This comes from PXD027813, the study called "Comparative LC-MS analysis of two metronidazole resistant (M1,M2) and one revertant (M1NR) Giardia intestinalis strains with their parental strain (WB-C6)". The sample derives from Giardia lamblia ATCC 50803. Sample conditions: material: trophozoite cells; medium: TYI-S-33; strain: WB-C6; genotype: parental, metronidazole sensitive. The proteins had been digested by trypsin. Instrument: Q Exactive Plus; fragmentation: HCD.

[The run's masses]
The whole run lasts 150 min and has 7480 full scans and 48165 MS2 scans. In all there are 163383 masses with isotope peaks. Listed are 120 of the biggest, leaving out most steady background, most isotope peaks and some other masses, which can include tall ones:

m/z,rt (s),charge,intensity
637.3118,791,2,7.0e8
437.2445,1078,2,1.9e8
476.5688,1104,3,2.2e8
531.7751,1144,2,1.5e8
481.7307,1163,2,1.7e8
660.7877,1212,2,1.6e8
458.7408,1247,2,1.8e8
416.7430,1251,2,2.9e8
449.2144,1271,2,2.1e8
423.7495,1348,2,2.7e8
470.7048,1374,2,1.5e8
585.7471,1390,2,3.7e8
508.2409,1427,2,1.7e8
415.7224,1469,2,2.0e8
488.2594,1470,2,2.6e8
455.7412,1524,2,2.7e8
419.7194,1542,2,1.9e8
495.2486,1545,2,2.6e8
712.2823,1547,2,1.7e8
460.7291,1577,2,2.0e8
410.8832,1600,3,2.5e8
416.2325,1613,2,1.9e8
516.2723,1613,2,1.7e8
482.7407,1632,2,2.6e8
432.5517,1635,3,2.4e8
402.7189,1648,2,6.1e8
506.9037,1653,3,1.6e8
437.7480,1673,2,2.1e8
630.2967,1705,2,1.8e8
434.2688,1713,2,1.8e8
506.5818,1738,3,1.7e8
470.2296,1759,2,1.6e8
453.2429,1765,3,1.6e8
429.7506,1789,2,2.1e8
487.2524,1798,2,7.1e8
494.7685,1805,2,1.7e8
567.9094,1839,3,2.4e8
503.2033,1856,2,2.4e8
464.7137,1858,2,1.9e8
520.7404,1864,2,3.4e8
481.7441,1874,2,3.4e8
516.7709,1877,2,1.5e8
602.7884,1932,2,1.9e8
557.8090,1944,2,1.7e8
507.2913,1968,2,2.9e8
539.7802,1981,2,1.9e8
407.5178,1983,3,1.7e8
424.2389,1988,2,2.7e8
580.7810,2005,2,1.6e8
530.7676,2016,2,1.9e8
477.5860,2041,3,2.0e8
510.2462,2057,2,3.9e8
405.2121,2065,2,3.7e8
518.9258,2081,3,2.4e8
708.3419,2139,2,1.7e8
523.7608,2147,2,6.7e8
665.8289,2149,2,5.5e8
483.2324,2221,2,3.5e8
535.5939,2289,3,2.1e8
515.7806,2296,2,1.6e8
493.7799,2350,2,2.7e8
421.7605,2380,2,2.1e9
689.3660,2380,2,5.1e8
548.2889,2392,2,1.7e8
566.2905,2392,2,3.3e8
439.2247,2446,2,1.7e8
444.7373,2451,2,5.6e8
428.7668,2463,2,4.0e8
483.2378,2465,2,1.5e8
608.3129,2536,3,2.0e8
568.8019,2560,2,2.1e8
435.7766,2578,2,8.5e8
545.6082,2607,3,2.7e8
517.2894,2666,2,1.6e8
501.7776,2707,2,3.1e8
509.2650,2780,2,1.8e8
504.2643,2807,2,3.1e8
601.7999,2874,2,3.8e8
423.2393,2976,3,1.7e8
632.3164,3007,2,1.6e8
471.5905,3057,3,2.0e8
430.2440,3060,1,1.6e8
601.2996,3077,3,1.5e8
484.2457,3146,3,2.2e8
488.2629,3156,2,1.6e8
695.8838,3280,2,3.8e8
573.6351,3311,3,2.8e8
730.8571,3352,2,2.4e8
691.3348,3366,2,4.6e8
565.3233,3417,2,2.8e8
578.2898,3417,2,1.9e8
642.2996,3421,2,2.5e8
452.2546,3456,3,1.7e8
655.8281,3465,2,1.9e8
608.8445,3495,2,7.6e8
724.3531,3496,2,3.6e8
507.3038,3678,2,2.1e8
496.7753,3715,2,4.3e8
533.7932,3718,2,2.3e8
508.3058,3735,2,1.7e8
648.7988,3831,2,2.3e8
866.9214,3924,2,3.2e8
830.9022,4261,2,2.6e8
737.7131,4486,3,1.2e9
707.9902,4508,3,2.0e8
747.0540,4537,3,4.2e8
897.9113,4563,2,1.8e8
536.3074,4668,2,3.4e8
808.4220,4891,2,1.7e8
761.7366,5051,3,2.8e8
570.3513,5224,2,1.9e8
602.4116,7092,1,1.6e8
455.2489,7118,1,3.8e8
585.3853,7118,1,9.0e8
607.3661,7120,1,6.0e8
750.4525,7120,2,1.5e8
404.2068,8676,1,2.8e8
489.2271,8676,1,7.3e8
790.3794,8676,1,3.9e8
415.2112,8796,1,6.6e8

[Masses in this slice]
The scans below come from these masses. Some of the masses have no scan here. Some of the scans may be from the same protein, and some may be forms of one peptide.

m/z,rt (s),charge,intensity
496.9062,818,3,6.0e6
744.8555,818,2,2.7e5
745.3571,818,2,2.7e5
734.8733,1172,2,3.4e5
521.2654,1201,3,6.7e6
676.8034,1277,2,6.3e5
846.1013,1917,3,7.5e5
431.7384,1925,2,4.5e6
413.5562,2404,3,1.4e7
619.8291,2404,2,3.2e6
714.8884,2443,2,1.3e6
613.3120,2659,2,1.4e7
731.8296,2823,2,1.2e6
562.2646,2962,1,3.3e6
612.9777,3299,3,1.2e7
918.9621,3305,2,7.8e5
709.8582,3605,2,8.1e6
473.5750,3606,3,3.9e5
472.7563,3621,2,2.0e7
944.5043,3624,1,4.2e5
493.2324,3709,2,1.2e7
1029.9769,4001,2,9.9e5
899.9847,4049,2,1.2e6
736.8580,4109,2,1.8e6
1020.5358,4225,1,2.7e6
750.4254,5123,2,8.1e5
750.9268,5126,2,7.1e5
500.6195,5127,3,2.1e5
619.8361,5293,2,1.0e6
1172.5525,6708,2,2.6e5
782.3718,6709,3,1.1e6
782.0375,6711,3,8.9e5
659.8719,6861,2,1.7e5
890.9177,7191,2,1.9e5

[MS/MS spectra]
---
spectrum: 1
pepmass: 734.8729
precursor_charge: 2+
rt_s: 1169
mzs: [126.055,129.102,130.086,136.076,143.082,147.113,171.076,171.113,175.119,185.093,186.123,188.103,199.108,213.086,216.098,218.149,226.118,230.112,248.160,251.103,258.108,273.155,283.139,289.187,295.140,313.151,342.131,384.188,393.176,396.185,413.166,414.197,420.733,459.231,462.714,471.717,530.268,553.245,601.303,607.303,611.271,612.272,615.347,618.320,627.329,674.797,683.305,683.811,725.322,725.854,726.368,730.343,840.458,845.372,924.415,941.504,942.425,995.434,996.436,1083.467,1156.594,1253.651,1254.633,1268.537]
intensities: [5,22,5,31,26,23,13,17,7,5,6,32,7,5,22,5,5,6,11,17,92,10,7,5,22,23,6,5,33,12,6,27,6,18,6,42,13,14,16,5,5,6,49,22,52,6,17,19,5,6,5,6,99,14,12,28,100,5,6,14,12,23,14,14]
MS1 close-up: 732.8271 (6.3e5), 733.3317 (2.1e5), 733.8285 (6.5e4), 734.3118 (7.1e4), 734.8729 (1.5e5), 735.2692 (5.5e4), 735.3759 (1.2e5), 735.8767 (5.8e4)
Plausible peptides:
1. NTPSQTPQPGTAAAK: 99%
Assigned peaks: y1-H2O (129.102), y1-NH3 (130.086), y1 (147.113), a2 (188.103), b2 (216.098), y2 (218.149), int. GTA (230.112), int. QPG (283.139), y3 (289.187), b3-H2O (295.140), b3 (313.151), int. QPGT (384.188), int. TPSQ (414.197), y9++ (420.733), y7 (615.347), y13-H2O++ (618.320), y13++ (627.329), y9 (840.458), y10 (941.504), y12 (1156.594), y13 (1253.651)

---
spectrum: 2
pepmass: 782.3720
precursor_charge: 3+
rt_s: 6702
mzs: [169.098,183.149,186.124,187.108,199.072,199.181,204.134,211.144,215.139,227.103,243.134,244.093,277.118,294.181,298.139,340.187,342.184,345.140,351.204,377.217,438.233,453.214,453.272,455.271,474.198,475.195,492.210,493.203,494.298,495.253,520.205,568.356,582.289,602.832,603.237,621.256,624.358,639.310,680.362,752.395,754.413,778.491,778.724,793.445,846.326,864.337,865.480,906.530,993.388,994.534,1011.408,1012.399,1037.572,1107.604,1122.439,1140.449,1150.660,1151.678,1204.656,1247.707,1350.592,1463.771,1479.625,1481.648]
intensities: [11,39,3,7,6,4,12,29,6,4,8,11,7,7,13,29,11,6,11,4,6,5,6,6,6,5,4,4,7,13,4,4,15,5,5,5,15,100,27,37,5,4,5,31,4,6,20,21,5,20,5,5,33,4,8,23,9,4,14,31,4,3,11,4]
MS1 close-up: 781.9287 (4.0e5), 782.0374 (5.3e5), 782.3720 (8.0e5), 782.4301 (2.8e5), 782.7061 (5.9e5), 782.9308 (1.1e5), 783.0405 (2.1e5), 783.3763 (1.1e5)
Plausible peptides:
1. GGETFEDQFEPIELLGSGSFGK at M+1: 99%
Assigned peaks: int. PI-CO (183.149), y2-H2O (186.124), y2-NH3 (187.108), y2 (204.134), int. PI (211.144), int. IE-CO (215.139), int. EP (227.103), int. IE (243.134), b3 (244.093), int. FE (277.118), int. EPI (340.187), b4 (345.140), y3 (351.204), y4 (438.233), int. PIEL (453.272), b5-H2O (474.198), b5 (492.210), y5 (495.253), int. FEDQ (520.205), y6 (582.289), y12++ (602.832), b6-H2O (603.237), b6 (621.256), y7 (639.310), y8 (752.395), b8-H2O (846.326), b8 (864.337), y9 (865.480), b9-H2O (993.388), b9 (1011.408), y11 (1107.604), b10-H2O (1122.439), b10 (1140.449), y12 (1204.656), b12 (1350.592), b13 (1479.625)

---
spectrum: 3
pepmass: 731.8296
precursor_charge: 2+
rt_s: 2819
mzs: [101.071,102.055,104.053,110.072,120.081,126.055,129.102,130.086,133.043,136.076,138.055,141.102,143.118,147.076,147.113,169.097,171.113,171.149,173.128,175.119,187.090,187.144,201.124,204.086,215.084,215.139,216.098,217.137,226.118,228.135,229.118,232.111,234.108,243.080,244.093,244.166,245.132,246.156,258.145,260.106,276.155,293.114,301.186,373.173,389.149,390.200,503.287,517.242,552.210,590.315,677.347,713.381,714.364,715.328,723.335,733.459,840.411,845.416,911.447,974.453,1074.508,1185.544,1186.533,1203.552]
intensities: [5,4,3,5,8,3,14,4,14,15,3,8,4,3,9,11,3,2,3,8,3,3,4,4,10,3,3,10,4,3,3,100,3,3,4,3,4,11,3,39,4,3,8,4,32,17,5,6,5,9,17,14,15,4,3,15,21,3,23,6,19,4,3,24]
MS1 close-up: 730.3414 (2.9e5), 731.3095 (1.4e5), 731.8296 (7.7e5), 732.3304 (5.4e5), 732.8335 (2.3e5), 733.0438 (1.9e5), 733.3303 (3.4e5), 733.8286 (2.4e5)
Plausible peptides:
1. C(+57.02)VEYAYSSINEK: 99%
Assigned peaks: immonium E (102.055), y1-H2O (129.102), y1-NH3 (130.086), a1 (133.043), immonium Y (136.076), y1 (147.113), int. SI-CO (173.128), int. SI (201.124), int. NE-CO (216.098), int. IN (228.135), int. VE (229.118), a2 (232.111), int. NE (244.093), y2-H2O (258.145), b2 (260.106), y2 (276.155), int. EY (293.114), y3-NH3 (373.173), b3 (389.149), y3 (390.200), y4 (503.287), b4 (552.210), y5 (590.315), y6 (677.347), y7 (840.411), y8 (911.447), y9 (1074.508), y10-H2O (1185.544), y10-NH3 (1186.533), y10 (1203.552)

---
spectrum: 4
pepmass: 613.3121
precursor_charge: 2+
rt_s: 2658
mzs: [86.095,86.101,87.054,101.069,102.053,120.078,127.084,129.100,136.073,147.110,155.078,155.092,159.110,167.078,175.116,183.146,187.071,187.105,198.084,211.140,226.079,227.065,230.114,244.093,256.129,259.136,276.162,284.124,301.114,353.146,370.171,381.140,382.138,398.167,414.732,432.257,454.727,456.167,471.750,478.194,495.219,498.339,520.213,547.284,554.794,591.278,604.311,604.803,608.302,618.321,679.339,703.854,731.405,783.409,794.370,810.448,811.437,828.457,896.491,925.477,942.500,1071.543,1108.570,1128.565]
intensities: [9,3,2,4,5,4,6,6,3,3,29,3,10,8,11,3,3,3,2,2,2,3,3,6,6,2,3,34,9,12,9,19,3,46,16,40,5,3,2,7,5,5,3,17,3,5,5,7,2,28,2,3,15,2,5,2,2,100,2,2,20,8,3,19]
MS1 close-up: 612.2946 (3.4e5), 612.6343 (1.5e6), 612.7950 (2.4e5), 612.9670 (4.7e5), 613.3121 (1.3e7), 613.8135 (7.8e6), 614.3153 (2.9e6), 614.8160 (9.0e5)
Plausible peptides:
1. PGENPLADGVTR: 99%
Assigned peaks: immonium L/I (86.095), immonium N (87.054), int. GE (187.071), int. EN (244.093), a3 (256.129), b3 (284.124), int. GEN (301.114), a4 (370.171), b4-NH3 (381.140), b4 (398.167), y8++ (414.732), y4 (432.257), y9++ (471.750), b5-NH3 (478.194), b5 (495.219), y5 (547.284), b6-NH3 (591.278), precursor-H2O++ (604.311), precursor-NH3++ (604.803), b6 (608.302), y6 (618.321), b7 (679.339), y7 (731.405), b8 (794.370), y8-H2O (810.448), y8-NH3 (811.437), y8 (828.457), y9-NH3 (925.477), y9 (942.500), y10 (1071.543), y11 (1128.565)

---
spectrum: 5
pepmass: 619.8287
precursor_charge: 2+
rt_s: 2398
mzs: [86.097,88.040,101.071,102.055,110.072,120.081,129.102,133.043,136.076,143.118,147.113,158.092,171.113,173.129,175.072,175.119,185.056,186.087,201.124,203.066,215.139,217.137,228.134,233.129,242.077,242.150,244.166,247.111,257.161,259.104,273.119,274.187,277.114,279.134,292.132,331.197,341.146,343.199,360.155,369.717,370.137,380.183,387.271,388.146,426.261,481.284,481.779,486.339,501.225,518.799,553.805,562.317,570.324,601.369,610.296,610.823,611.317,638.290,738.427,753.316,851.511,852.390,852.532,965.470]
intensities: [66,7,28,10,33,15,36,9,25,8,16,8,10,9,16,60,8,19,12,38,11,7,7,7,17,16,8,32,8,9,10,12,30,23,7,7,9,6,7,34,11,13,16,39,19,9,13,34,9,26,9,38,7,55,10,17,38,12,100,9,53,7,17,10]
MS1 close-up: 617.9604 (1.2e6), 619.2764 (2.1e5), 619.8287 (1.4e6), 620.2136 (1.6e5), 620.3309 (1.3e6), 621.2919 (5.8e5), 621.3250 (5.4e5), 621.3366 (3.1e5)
Plausible peptides:
1. DSGQLHDVIVR: 99%
Assigned peaks: immonium L/I (86.097), a1 (88.040), immonium Q (101.071), immonium H (110.072), y1-NH3 (158.092), a2 (175.072), y1 (175.119), b2-H2O (185.056), int. GQ (186.087), b2 (203.066), b3-H2O (242.077), int. QL (242.150), y2-NH3 (257.161), int. SGQ (273.119), y2 (274.187), y6++ (369.717), b4-H2O (370.137), y3 (387.271), b4 (388.146), y7++ (426.261), y8-H2O++ (481.284), y8-NH3++ (481.779), y4 (486.339), y9++ (518.799), y10-NH3++ (553.805), y10++ (562.317), y5 (601.369), a6 (610.296), precursor-H2O++ (610.823), precursor-NH3++ (611.317), b6 (638.290), y6 (738.427), b7 (753.316), y7 (851.511), b8 (852.390), b9 (965.470)

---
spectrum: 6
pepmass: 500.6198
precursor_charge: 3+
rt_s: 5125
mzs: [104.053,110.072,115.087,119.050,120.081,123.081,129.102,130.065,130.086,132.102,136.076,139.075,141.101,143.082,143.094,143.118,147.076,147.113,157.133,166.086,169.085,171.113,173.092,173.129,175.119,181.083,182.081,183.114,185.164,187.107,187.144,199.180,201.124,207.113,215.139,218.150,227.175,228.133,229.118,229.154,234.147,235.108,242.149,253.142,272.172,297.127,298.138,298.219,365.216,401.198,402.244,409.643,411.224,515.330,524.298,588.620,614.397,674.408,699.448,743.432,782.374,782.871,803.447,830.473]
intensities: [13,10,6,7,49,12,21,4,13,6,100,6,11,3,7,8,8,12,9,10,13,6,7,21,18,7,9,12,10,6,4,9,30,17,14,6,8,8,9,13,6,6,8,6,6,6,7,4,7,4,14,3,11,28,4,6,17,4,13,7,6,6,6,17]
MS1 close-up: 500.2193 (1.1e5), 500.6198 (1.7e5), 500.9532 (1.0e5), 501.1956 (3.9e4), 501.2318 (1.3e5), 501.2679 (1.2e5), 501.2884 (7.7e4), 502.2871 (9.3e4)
Plausible peptides:
1. EVSLLQSEVINLR: 99%
Assigned peaks: y1 (175.119), a2 (201.124), b2 (229.118), b3-H2O (298.138), y3 (402.244), b4-H2O (411.224), y4 (515.330), b5-H2O (524.298), y5 (614.397), y6 (743.432), y7 (830.473)

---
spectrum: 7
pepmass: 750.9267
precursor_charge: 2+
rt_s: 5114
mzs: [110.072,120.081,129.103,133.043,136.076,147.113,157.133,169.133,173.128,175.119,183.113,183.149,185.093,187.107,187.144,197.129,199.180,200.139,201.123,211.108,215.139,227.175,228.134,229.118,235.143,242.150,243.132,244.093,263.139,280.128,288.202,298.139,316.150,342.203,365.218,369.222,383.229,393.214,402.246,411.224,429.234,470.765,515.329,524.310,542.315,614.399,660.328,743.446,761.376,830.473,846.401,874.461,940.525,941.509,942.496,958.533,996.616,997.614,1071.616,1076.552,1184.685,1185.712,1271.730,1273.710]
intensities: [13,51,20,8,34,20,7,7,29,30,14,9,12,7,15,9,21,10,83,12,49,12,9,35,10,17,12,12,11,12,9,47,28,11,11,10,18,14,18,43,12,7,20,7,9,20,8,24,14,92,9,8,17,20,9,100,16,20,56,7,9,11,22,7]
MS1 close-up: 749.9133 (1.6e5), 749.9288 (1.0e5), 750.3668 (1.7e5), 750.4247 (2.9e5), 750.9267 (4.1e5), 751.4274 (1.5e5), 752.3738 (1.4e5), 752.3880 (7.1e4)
Plausible peptides:
1. EVSLLQSEVINLR at M+1: 99%
Assigned peaks: y1 (175.119), int. VS (187.107), int. LL-CO (199.180), int. IN-CO (200.139), a2 (201.123), b2-H2O (211.108), int. LL (227.175), int. IN (228.134), b2 (229.118), int. LQ (242.150), y2 (288.202), b3-H2O (298.139), b3 (316.150), int. EVI (342.203), y3 (402.246), b4-H2O (411.224), b4 (429.234), y8-H2O++ (470.765), y4 (515.329), b5-H2O (524.310), b5 (542.315), y5 (614.399), y6 (743.446), y7 (830.473), y8-H2O (940.525), y8-NH3 (941.509), y8 (958.533), y9 (1071.616), y11 (1271.730)

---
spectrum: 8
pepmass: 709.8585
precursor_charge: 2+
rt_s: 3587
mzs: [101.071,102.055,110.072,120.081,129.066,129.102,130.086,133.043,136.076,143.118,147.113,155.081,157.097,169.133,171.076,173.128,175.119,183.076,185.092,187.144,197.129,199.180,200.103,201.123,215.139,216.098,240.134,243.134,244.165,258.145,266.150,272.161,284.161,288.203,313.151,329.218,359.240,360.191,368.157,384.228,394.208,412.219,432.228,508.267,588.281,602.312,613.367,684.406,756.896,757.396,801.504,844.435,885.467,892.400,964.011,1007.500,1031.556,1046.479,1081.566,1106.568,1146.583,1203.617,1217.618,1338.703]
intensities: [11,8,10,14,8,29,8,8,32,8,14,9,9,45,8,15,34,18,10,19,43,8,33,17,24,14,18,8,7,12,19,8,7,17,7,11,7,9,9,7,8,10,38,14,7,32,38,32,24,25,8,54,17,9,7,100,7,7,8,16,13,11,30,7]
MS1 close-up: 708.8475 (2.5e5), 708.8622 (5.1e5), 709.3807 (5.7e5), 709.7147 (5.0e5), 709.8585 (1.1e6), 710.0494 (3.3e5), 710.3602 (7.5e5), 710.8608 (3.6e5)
Plausible peptides:
1. AGSPVYC(+57.02)APEVLR: 99%
Assigned peaks: a2 (101.071), immonium E (102.055), b2 (129.066), immonium C(cam) (133.043), immonium Y (136.076), y1 (175.119), b3 (216.098), int. SPV-H2O (266.150), int. SPV (284.161), y2 (288.203), b4 (313.151), int. PVY (360.191), b5-H2O (394.208), b5 (412.219), y10++ (602.312), y5 (613.367), y6 (684.406), y7 (844.435), y8 (1007.500), y9 (1106.568), y10 (1203.617)

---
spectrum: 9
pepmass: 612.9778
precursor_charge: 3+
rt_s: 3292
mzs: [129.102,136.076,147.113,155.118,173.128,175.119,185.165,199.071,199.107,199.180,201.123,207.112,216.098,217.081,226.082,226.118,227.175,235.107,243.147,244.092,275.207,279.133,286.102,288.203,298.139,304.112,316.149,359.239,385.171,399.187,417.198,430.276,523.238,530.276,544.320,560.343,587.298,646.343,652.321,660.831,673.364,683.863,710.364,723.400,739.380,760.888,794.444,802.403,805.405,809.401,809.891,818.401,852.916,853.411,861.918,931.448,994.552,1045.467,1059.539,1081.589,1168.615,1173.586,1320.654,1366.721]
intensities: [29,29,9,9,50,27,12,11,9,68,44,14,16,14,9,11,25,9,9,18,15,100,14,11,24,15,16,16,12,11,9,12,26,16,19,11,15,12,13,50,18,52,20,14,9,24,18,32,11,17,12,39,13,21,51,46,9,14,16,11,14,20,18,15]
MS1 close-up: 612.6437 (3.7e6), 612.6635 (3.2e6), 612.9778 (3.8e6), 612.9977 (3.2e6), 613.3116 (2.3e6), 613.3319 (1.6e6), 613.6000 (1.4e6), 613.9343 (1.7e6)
Plausible peptides:
1. LSDTVFNKEEENAALR at M+1: 99%
Assigned peaks: a2 (173.128), y1 (175.119), int. DT-H2O (199.071), b2 (201.123), int. EN-CO (216.098), int. DT (217.081), int. EN-H2O (226.082), int. NK (243.147), int. EN (244.092), int. SDT-H2O (286.102), y2 (288.203), b3-H2O (298.139), int. SDT (304.112), b3 (316.149), y3 (359.239), b4-H2O (399.187), b4 (417.198), y4 (430.276), y9++ (530.276), y5 (544.320), y10++ (587.298), y11-NH3++ (652.321), y11++ (660.831), y6 (673.364), y12++ (710.364), y13++ (760.888), y7 (802.403), y14-H2O++ (809.401), y14-NH3++ (809.891), y14++ (818.401), y15-H2O++ (852.916), y15-NH3++ (853.411), y15++ (861.918), y8 (931.448), y9 (1059.539), y10 (1173.586), y11 (1320.654)

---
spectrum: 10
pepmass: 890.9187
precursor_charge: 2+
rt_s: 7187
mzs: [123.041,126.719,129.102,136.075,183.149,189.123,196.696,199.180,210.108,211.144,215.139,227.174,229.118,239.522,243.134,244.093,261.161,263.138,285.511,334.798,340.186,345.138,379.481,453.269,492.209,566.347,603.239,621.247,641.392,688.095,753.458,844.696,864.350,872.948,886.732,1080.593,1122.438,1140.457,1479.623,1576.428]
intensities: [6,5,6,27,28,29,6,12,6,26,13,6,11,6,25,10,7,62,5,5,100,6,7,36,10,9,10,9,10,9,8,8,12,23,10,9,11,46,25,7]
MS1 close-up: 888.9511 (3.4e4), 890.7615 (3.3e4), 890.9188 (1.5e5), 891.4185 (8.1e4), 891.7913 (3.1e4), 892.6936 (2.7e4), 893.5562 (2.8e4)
Plausible peptides:
1. GGETFEDQFEPIELLG: 99%
Assigned peaks: y2 (189.123), b3 (244.093), int. EPI (340.186), b4 (345.138), int. PIEL (453.269), b5 (492.209), b6-H2O (603.239), b6 (621.247), y6 (641.392), b8 (864.350), b10-H2O (1122.438), b10 (1140.457), b13 (1479.623)

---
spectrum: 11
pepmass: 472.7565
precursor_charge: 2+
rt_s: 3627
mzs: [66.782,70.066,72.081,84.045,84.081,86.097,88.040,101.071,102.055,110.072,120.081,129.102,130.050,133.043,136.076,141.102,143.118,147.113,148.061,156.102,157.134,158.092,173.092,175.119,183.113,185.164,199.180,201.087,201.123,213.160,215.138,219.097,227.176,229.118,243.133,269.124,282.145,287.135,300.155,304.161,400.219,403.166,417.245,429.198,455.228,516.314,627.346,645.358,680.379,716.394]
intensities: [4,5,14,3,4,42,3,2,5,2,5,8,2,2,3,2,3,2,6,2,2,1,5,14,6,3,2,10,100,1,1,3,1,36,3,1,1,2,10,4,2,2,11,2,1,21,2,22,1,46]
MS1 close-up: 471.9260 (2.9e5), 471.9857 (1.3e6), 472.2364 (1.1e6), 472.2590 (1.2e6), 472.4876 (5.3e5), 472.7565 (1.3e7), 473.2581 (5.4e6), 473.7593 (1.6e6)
Plausible peptides:
1. DLAEVIER: 99%
Assigned peaks: immonium V (72.081), immonium E-H2O (84.045), immonium L/I (86.097), a1 (88.040), immonium E (102.055), y1-NH3 (158.092), int. AE-CO (173.092), y1 (175.119), int. VI-CO (185.164), int. AE (201.087), a2 (201.123), int. VI (213.160), int. IE-CO (215.138), b2 (229.118), int. IE (243.133), b3-H2O (282.145), y2-NH3 (287.135), b3 (300.155), y2 (304.161), y3-NH3 (400.219), y3 (417.245), b4 (429.198), y4 (516.314), y5-H2O (627.346), y5 (645.358), y6 (716.394)

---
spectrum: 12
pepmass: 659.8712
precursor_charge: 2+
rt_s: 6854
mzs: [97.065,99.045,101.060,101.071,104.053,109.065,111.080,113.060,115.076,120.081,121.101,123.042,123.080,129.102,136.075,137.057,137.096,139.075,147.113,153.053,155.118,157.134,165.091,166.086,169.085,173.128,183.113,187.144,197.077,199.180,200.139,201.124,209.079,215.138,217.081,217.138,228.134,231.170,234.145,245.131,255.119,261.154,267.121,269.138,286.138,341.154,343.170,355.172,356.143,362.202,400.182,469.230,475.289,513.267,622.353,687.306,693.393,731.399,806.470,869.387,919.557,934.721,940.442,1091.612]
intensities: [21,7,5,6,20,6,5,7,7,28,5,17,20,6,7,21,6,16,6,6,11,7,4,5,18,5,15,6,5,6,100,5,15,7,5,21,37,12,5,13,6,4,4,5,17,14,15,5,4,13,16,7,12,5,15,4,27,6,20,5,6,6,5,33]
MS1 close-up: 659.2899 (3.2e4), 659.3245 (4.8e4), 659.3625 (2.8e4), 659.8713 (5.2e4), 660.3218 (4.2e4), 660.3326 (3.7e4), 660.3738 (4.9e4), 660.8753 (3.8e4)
Plausible peptides:
1. NLGDIIAFLQSK: 99%
Assigned peaks: immonium Q (101.071), immonium F (120.081), y1-H2O (129.102), y1 (147.113), a2 (200.139), b2 (228.134), y2 (234.145), int. LGD (286.138), y3 (362.202), b4 (400.182), y4 (475.289), b5 (513.267), y5 (622.353), y6 (693.393), y7 (806.470), y8 (919.557), y10 (1091.612)

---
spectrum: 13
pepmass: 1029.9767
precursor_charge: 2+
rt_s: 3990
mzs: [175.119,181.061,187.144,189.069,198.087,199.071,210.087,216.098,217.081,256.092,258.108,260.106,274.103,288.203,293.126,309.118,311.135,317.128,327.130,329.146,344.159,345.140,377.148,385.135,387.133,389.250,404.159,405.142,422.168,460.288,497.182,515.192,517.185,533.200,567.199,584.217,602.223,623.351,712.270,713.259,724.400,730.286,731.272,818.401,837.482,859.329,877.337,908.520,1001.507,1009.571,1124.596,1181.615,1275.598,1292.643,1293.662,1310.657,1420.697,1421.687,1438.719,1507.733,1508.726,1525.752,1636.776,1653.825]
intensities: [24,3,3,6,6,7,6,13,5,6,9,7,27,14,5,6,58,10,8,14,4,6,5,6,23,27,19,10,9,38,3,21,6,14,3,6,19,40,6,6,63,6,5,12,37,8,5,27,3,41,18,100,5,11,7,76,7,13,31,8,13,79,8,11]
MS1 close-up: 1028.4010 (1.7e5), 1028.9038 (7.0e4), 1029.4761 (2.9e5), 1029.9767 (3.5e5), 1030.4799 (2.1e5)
Plausible peptides:
1. ESGMQSQEGDTALTYATIR at M+1: 99%
Assigned peaks: y1 (175.119), int. GM (189.069), int. QS-H2O (198.087), b2-H2O (199.071), int. QS (216.098), b2 (217.081), b3-H2O (256.092), int. QE (258.108), int. MQ (260.106), b3 (274.103), y2 (288.203), int. GMQ (317.128), int. SQE-H2O (327.130), int. QSQ (344.159), int. SQE (345.140), a4 (377.148), b4-H2O (387.133), y3 (389.250), int. SGMQ (404.159), b4 (405.142), y4 (460.288), b5-H2O (515.192), b5 (533.200), b6-H2O (602.223), y5 (623.351), y6 (724.400), b7-H2O (730.286), b7-NH3 (731.272), y15-H2O++ (818.401), y7 (837.482), b8-H2O (859.329), b8 (877.337), y8 (908.520), y9 (1009.571), y10 (1124.596), y11 (1181.615), y12-H2O (1292.643), y12 (1310.657), y13-H2O (1420.697), y13-NH3 (1421.687), y13 (1438.719), y14-H2O (1507.733), y14-NH3 (1508.726), y14 (1525.752), y15-NH3 (1636.776)

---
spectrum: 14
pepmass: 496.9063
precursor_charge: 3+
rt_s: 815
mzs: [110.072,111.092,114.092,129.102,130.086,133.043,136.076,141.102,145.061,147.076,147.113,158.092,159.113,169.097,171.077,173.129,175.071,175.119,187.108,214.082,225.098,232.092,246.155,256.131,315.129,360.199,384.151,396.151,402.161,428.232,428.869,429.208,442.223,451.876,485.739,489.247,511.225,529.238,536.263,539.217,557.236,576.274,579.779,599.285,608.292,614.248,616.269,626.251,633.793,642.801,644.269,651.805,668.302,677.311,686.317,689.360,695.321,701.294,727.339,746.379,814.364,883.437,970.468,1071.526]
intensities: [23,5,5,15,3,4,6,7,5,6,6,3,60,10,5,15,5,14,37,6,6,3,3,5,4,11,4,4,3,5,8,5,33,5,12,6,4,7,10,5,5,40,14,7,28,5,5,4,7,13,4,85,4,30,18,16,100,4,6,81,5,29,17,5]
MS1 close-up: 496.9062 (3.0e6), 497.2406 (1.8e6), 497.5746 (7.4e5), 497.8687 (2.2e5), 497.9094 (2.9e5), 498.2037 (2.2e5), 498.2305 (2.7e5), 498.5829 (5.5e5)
Plausible peptides:
1. VSSGSTSHGISENAR: 99%
Assigned peaks: immonium H (110.072), int. SG (145.061), int. SS-CO (147.076), y1-NH3 (158.092), a2 (159.113), b2-H2O (169.097), int. SS (175.071), y1 (175.119), b2 (187.108), int. SSG-H2O (214.082), int. SH (225.098), int. SSG (232.092), y2 (246.155), b3-H2O (256.131), int. ENA (315.129), y3 (360.199), int. SENA (402.161), y8++ (442.223), y9++ (485.739), y4 (489.247), y10++ (536.263), y5 (576.274), y11++ (579.779), y12-H2O++ (599.285), y12++ (608.292), y13-H2O++ (642.801), y13++ (651.805), y14-H2O++ (686.317), y6 (689.360), y14++ (695.321), y7 (746.379), y8 (883.437), y9 (970.468), y10 (1071.526)

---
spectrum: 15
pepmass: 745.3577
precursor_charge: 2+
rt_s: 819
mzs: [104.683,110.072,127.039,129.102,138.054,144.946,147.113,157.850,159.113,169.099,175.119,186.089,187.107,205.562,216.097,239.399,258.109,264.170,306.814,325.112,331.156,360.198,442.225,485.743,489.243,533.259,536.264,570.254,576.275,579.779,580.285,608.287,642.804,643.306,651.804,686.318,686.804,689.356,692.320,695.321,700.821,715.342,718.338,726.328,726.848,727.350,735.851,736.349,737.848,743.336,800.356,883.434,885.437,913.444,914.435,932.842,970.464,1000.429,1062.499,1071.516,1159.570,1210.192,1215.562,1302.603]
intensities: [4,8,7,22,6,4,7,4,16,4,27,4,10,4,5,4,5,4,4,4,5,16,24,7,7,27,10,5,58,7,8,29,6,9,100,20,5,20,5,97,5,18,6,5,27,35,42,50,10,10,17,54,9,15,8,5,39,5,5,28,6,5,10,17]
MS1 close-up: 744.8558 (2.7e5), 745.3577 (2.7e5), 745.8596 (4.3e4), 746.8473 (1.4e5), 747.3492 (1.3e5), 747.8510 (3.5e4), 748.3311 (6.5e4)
Plausible peptides:
1. VSSGSTSHGISENAR at M+1: 99%
Assigned peaks: immonium H (110.072), a2 (159.113), b2-H2O (169.099), y1 (175.119), int. NA (186.089), b2 (187.107), b4 (331.156), y3 (360.198), y8++ (442.225), y9++ (485.743), y4 (489.243), y10++ (536.264), y5 (576.275), y11++ (579.779), y11++ isotope (580.285), y12++ (608.287), y13-H2O++ (642.804), y13-H2O++ isotope (643.306), y13++ (651.804), y14-H2O++ (686.318), y14-NH3++ (686.804), y6 (689.356), y14++ (695.321), precursor-H2O++ (735.851), precursor-NH3++ (736.349), b8 (743.336), b9 (800.356), y8 (883.434), a10 (885.437), b10 (913.444), y9 (970.464), y10 (1071.516), y12 (1215.562), y13 (1302.603)

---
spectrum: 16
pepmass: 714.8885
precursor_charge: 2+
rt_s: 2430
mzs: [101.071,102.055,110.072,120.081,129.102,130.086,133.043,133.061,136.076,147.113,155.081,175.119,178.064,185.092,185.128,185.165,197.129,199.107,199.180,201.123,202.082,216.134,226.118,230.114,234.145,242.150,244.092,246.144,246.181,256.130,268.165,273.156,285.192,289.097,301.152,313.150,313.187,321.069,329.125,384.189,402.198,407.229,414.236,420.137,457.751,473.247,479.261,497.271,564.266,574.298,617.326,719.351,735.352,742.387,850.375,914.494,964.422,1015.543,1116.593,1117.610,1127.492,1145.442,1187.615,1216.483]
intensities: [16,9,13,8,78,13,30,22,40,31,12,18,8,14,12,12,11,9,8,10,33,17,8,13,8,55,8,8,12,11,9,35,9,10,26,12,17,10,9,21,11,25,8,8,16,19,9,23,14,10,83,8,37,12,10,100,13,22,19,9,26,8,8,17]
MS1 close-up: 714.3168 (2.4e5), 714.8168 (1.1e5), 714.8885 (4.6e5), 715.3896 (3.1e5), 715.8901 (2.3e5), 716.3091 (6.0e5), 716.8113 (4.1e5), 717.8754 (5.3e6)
Plausible peptides:
1. GAIATTPTVPTNASK: 99%
Assigned peaks: a2 (101.071), y1-H2O (129.102), y1-NH3 (130.086), y1 (147.113), y2-H2O (216.134), y2 (234.145), b3 (242.150), a4 (285.192), int. PTN (313.150), b4 (313.187), int. PTNA (384.189), y4-NH3 (402.198), b5 (414.236), y9++ (457.751), b6-H2O (497.271), y6 (617.326), y9 (914.494), y10 (1015.543), y11 (1116.593)

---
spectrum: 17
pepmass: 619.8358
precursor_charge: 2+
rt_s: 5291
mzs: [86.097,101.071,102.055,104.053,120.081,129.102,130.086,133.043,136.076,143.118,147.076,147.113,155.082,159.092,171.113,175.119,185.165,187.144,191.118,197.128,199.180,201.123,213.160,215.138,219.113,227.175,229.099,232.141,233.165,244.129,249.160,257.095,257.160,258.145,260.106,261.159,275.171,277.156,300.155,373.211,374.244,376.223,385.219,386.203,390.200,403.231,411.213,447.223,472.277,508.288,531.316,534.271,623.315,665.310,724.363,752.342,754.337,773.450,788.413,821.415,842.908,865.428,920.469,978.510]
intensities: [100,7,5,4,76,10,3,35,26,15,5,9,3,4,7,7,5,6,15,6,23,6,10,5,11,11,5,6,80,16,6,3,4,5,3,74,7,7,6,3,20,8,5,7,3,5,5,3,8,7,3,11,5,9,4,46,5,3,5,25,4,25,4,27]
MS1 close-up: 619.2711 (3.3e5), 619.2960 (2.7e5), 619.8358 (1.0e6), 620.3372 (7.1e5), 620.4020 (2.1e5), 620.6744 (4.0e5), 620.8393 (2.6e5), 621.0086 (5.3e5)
Plausible peptides:
1. FLLISMMQQK: 99%
Assigned peaks: immonium L/I (86.097), immonium Q (101.071), immonium M (104.053), immonium F (120.081), y1-H2O (129.102), y1-NH3 (130.086), y1 (147.113), int. LL-CO (199.180), int. IS (201.123), int. LL (227.175), a2 (233.165), y2-H2O (257.160), y2-NH3 (258.145), int. MQ (260.106), b2 (261.159), y2 (275.171), b3 (374.244), y3-H2O (385.219), y3-NH3 (386.203), y3 (403.231), y4 (534.271), y5 (665.310), y6 (752.342), y7 (865.428), y8 (978.510)

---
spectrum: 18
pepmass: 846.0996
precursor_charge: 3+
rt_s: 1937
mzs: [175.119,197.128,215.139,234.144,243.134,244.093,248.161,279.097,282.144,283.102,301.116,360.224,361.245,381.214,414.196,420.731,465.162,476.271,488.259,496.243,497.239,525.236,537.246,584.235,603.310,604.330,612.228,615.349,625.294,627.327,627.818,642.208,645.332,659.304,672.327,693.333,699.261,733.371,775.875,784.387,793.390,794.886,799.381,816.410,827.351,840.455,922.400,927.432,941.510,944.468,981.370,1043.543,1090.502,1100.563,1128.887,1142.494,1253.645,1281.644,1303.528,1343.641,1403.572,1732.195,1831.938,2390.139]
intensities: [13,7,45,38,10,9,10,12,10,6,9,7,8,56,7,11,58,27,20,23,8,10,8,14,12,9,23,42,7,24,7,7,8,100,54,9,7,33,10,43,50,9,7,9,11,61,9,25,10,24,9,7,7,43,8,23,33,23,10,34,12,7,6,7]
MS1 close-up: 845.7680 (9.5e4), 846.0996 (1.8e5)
Plausible peptides:
1. ISGPSSKPPASGNTPSQTPQPGTAAAK at M+2: 60%
Assigned peaks: y4 (360.224), y9++ (420.731), y7 (615.349), y13++ (627.327), b16++ (733.371), y9 (840.455), y10 (941.510), y13 (1253.645), b14 (1281.644)

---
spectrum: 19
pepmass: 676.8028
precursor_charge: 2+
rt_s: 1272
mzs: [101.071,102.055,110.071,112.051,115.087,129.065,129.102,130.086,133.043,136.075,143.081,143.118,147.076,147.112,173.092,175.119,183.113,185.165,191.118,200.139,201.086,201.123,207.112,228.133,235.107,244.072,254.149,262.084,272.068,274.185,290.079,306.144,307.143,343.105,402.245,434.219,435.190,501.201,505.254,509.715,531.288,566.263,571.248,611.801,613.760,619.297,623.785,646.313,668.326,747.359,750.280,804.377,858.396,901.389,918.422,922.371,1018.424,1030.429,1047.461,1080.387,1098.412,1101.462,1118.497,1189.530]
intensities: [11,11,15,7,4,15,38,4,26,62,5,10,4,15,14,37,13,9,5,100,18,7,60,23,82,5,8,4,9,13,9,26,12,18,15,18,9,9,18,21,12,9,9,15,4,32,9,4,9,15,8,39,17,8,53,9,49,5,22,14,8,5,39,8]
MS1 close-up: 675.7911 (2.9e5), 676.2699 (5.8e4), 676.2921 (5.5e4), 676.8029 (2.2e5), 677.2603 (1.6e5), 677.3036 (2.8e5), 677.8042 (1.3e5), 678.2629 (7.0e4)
Plausible peptides:
1. YAAENGQNAC(+57.02)VR: 99%
Assigned peaks: immonium Q (101.071), immonium E (102.055), int. AA-CO (115.087), immonium C(cam) (133.043), immonium Y (136.075), int. AA (143.081), int. AE-CO (173.092), y1 (175.119), int. AE (201.086), a2 (207.112), b2 (235.107), y2 (274.185), b3 (306.144), y3 (434.219), b4 (435.190), y4 (505.254), y5 (619.297), y6 (747.359), y7 (804.377), y8 (918.422), y9-NH3 (1030.429), y9 (1047.461), y10-NH3 (1101.462), y10 (1118.497), y11 (1189.530)

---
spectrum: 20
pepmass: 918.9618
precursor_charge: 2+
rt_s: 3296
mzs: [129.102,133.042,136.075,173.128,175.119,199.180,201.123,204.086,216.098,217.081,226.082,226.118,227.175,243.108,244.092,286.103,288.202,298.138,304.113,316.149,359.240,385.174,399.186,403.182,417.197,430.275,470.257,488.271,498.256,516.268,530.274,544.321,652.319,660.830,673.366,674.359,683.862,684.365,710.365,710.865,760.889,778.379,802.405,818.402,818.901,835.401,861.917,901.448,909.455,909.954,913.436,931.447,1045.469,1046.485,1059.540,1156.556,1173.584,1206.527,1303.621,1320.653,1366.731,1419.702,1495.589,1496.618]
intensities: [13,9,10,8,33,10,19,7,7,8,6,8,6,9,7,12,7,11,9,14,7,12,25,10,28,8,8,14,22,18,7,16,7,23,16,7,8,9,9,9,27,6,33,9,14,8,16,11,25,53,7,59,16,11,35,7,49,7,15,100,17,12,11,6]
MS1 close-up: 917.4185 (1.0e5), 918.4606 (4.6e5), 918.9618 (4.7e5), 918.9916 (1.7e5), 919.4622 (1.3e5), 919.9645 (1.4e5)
Plausible peptides:
1. LSDTVFNKEEENAALR at M+1: 99%
Assigned peaks: a2 (173.128), y1 (175.119), b2 (201.123), int. EN-CO (216.098), int. DT (217.081), int. EN-H2O (226.082), int. EN (244.092), int. SDT-H2O (286.103), y2 (288.202), b3-H2O (298.138), int. SDT (304.113), b3 (316.149), y3 (359.240), b4-H2O (399.186), int. SDTV (403.182), b4 (417.197), y4 (430.275), a5 (488.271), b5-H2O (498.256), b5 (516.268), y9++ (530.274), y5 (544.321), y11-NH3++ (652.319), y11++ (660.830), y6 (673.366), y12++ (710.365), y12++ isotope (710.865), y13++ (760.889), y7 (802.405), y14++ (818.402), y14++ isotope (818.901), y15++ (861.917), precursor-H2O++ (909.455), precursor-NH3++ (909.954), y8-H2O (913.436), y8 (931.447), y9 (1059.540), y10-NH3 (1156.556), y10 (1173.584), y11-NH3 (1303.621), y11 (1320.653)

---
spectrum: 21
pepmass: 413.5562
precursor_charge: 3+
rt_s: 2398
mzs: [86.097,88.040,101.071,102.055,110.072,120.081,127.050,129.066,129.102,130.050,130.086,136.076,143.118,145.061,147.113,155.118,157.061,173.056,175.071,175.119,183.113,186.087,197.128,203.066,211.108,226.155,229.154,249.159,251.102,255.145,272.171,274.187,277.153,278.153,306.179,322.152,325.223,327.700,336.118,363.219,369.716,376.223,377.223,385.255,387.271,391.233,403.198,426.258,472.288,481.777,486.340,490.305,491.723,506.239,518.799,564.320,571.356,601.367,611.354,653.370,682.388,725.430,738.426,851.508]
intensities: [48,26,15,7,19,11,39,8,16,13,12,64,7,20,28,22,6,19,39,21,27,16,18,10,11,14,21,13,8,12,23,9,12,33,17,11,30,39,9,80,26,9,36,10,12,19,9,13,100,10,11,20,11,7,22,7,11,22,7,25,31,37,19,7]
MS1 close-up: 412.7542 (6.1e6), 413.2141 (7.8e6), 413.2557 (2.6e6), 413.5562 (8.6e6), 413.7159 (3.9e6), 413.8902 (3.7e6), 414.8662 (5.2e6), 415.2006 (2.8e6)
Same neutral mass as scan 5, in a different charge state and at about the same time. Shared peaks include scan 5's y3, y4, y5, y6, y6++, y7, y7++ and y9++.
Plausible peptides:
1. DSGQLHDVIVR: 99%
Assigned peaks: immonium L/I (86.097), a1 (88.040), immonium Q (101.071), immonium H (110.072), a2 (175.071), y1 (175.119), b2 (203.066), y2 (274.187), y6++ (369.716), y3 (387.271), y7++ (426.258), y8-NH3++ (481.777), y4 (486.340), y9++ (518.799), y5 (601.367), y6 (738.426), y7 (851.508)

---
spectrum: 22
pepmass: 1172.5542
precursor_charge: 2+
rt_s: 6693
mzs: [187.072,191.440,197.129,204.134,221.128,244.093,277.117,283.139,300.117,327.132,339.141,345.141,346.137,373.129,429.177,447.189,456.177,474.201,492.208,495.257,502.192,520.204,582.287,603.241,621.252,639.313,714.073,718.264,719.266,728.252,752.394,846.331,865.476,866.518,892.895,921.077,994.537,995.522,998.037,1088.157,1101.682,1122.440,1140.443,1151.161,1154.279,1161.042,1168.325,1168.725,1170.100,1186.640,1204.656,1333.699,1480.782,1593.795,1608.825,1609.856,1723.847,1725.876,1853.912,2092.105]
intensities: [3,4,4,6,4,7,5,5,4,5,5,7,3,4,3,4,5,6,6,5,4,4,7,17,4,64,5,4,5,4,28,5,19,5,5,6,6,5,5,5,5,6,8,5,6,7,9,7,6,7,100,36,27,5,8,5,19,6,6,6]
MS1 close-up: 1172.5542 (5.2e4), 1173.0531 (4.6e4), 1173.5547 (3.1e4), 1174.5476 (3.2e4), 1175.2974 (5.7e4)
Relative to scan 10, this peptide measures about 563.27 Da heavier. Recurring here: that scan's b3, b4, b5, b6 and b10. Moved by the same mass: that scan's y2 to 752.394 (y8 here), y6 to 1204.656 (y12 here).
Plausible peptides:
1. GGETFEDQFEPIELLGSGSFGK: 99%
Assigned peaks: int. GE (187.072), y2 (204.134), b3 (244.093), int. FE (277.117), b4-H2O (327.132), b4 (345.141), b5-H2O (474.201), b5 (492.208), y5 (495.257), int. FEDQ (520.204), y6 (582.287), b6-H2O (603.241), b6 (621.252), y7 (639.313), b7-H2O (718.264), y8 (752.394), b8-H2O (846.331), y9 (865.476), b10-H2O (1122.440), b10 (1140.443), y12-H2O (1186.640), y12 (1204.656), y13 (1333.699), y14 (1480.782), y15 (1608.825), y16 (1723.847)

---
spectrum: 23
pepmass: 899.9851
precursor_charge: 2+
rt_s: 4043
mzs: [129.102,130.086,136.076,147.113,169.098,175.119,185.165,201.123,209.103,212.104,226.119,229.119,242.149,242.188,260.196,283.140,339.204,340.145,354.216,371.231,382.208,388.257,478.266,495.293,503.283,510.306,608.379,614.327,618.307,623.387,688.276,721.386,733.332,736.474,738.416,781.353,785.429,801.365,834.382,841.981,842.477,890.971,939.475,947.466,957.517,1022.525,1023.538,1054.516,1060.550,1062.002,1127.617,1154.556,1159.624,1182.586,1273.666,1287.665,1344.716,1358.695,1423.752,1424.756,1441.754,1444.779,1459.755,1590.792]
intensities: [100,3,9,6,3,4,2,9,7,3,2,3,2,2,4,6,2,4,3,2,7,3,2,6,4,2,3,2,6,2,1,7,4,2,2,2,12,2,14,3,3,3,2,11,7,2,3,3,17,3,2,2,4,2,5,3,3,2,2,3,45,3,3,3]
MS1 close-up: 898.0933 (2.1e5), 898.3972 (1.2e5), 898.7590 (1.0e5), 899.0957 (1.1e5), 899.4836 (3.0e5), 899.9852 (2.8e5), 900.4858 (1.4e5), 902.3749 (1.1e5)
Plausible peptides:
1. DIKPANVLITDDDQLK at M+1: 99%
Assigned peaks: y1-H2O (129.102), y1-NH3 (130.086), y1 (147.113), int. PA (169.098), a2 (201.123), b2 (229.119), int. QL (242.149), y2-H2O (242.188), y2 (260.196), int. PAN (283.140), b3-H2O (339.204), y3-NH3 (371.231), int. PANV (382.208), y3 (388.257), int. PANVL (495.293), y4 (503.283), int. PANVLI (608.379), y5 (618.307), y13++ (721.386), y6 (733.332), b7 (738.416), y14++ (785.429), y7 (834.382), y15++ (841.981), y15++ isotope (842.477), precursor-NH3++ (890.971), y8 (947.466), y9 (1060.550), y10 (1159.624), y11 (1273.666), y12 (1344.716), y13-H2O (1423.752), y13-H2O isotope (1424.756), y13 (1441.754)

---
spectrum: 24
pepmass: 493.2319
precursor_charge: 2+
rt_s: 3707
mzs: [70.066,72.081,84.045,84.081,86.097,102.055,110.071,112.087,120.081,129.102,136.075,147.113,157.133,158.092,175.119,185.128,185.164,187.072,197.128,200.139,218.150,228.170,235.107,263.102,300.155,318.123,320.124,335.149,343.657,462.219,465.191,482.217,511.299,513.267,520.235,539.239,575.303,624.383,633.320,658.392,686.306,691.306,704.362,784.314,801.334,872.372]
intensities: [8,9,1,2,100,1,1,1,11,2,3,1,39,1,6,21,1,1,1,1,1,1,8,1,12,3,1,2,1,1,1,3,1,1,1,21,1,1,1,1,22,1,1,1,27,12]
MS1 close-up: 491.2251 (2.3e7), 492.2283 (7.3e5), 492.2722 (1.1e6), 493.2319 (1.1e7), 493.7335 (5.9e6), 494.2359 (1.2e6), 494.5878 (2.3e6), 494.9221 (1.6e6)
Plausible peptides:
1. LADFGFC(+57.02)R: 98%
Assigned peaks: immonium L/I (86.097), immonium R-NH3 (112.087), immonium F (120.081), a2 (157.133), y1-NH3 (158.092), y1 (175.119), b2 (185.128), int. AD (187.072), int. DF-CO (235.107), int. DF (263.102), b3 (300.155), y2-NH3 (318.123), int. DFG (320.124), y2 (335.149), y5++ (343.657), y3-NH3 (465.191), y3 (482.217), y4 (539.239), y5 (686.306), y6-NH3 (784.314), y6 (801.334), y7 (872.372)

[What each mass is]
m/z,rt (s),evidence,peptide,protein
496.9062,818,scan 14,VSSGSTSHGISENAR,non-specific serine/threonine protein kinase (A8BLC3)
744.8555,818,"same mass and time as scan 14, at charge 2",VSSGSTSHGISENAR,non-specific serine/threonine protein kinase (A8BLC3)
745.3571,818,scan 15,VSSGSTSHGISENAR at M+1,non-specific serine/threonine protein kinase (A8BLC3)
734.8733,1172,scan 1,NTPSQTPQPGTAAAK,non-specific serine/threonine protein kinase (A8BLC3)
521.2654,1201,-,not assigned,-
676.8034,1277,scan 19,YAAENGQNAC(+57.02)VR,non-specific serine/threonine protein kinase (A8BLC3)
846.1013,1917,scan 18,ISGPSSKPPASGNTPSQTPQPGTAAAK at M+2 (uncertain),"non-specific serine/threonine protein kinase (A8BLC3), if the peptide is right"
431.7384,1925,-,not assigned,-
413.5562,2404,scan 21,DSGQLHDVIVR,non-specific serine/threonine protein kinase (A8BLC3)
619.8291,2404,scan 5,DSGQLHDVIVR,non-specific serine/threonine protein kinase (A8BLC3)
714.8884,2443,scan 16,GAIATTPTVPTNASK,non-specific serine/threonine protein kinase (A8BLC3)
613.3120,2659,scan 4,PGENPLADGVTR,non-specific serine/threonine protein kinase (A8BLC3)
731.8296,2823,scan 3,C(+57.02)VEYAYSSINEK,non-specific serine/threonine protein kinase (A8BLC3)
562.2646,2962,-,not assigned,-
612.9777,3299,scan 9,LSDTVFNKEEENAALR at M+1,non-specific serine/threonine protein kinase (A8BLC3)
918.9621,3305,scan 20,LSDTVFNKEEENAALR at M+1,non-specific serine/threonine protein kinase (A8BLC3)
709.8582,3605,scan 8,AGSPVYC(+57.02)APEVLR,non-specific serine/threonine protein kinase (A8BLC3)
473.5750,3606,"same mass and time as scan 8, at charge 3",AGSPVYC(+57.02)APEVLR,non-specific serine/threonine protein kinase (A8BLC3)
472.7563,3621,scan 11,DLAEVIER,non-specific serine/threonine protein kinase (A8BLC3)
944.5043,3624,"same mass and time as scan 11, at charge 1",DLAEVIER,non-specific serine/threonine protein kinase (A8BLC3)
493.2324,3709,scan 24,LADFGFC(+57.02)R,non-specific serine/threonine protein kinase (A8BLC3)
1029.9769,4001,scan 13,ESGMQSQEGDTALTYATIR at M+1,non-specific serine/threonine protein kinase (A8BLC3)
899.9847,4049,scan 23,DIKPANVLITDDDQLK at M+1,non-specific serine/threonine protein kinase (A8BLC3)
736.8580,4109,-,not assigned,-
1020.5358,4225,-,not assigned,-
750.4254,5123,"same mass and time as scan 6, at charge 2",EVSLLQSEVINLR,non-specific serine/threonine protein kinase (A8BLC3)
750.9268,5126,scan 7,EVSLLQSEVINLR at M+1,non-specific serine/threonine protein kinase (A8BLC3)
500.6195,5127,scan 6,EVSLLQSEVINLR,non-specific serine/threonine protein kinase (A8BLC3)
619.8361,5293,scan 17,FLLISMMQQK,non-specific serine/threonine protein kinase (A8BLC3)
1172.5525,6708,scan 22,GGETFEDQFEPIELLGSGSFGK,non-specific serine/threonine protein kinase (A8BLC3)
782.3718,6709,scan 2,GGETFEDQFEPIELLGSGSFGK at M+1,non-specific serine/threonine protein kinase (A8BLC3)
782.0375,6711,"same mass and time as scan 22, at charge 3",GGETFEDQFEPIELLGSGSFGK,non-specific serine/threonine protein kinase (A8BLC3)
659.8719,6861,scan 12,NLGDIIAFLQSK,non-specific serine/threonine protein kinase (A8BLC3)
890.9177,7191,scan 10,GGETFEDQFEPIELLG,non-specific serine/threonine protein kinase (A8BLC3)

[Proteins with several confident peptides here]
- Scans 1, 2, 3, 4, 5, 6, 7, 8, 9, 10, 11, 12, 13, 14, 15, 16, 17, 19, 20, 21, 22, 23 and 24: 18 peptides of non-specific serine/threonine protein kinase (GL50803_00113553, A8BLC3). These scans cover residues 2-23, 50-62, 147-170, 182-194, 216-237, 248-255, 308-322, 356-370, 375-385, 397-411, 431-446, 464-475, 509-520, 557-575 and 638-649 of its 650 residues. Scan 18 may belong here too.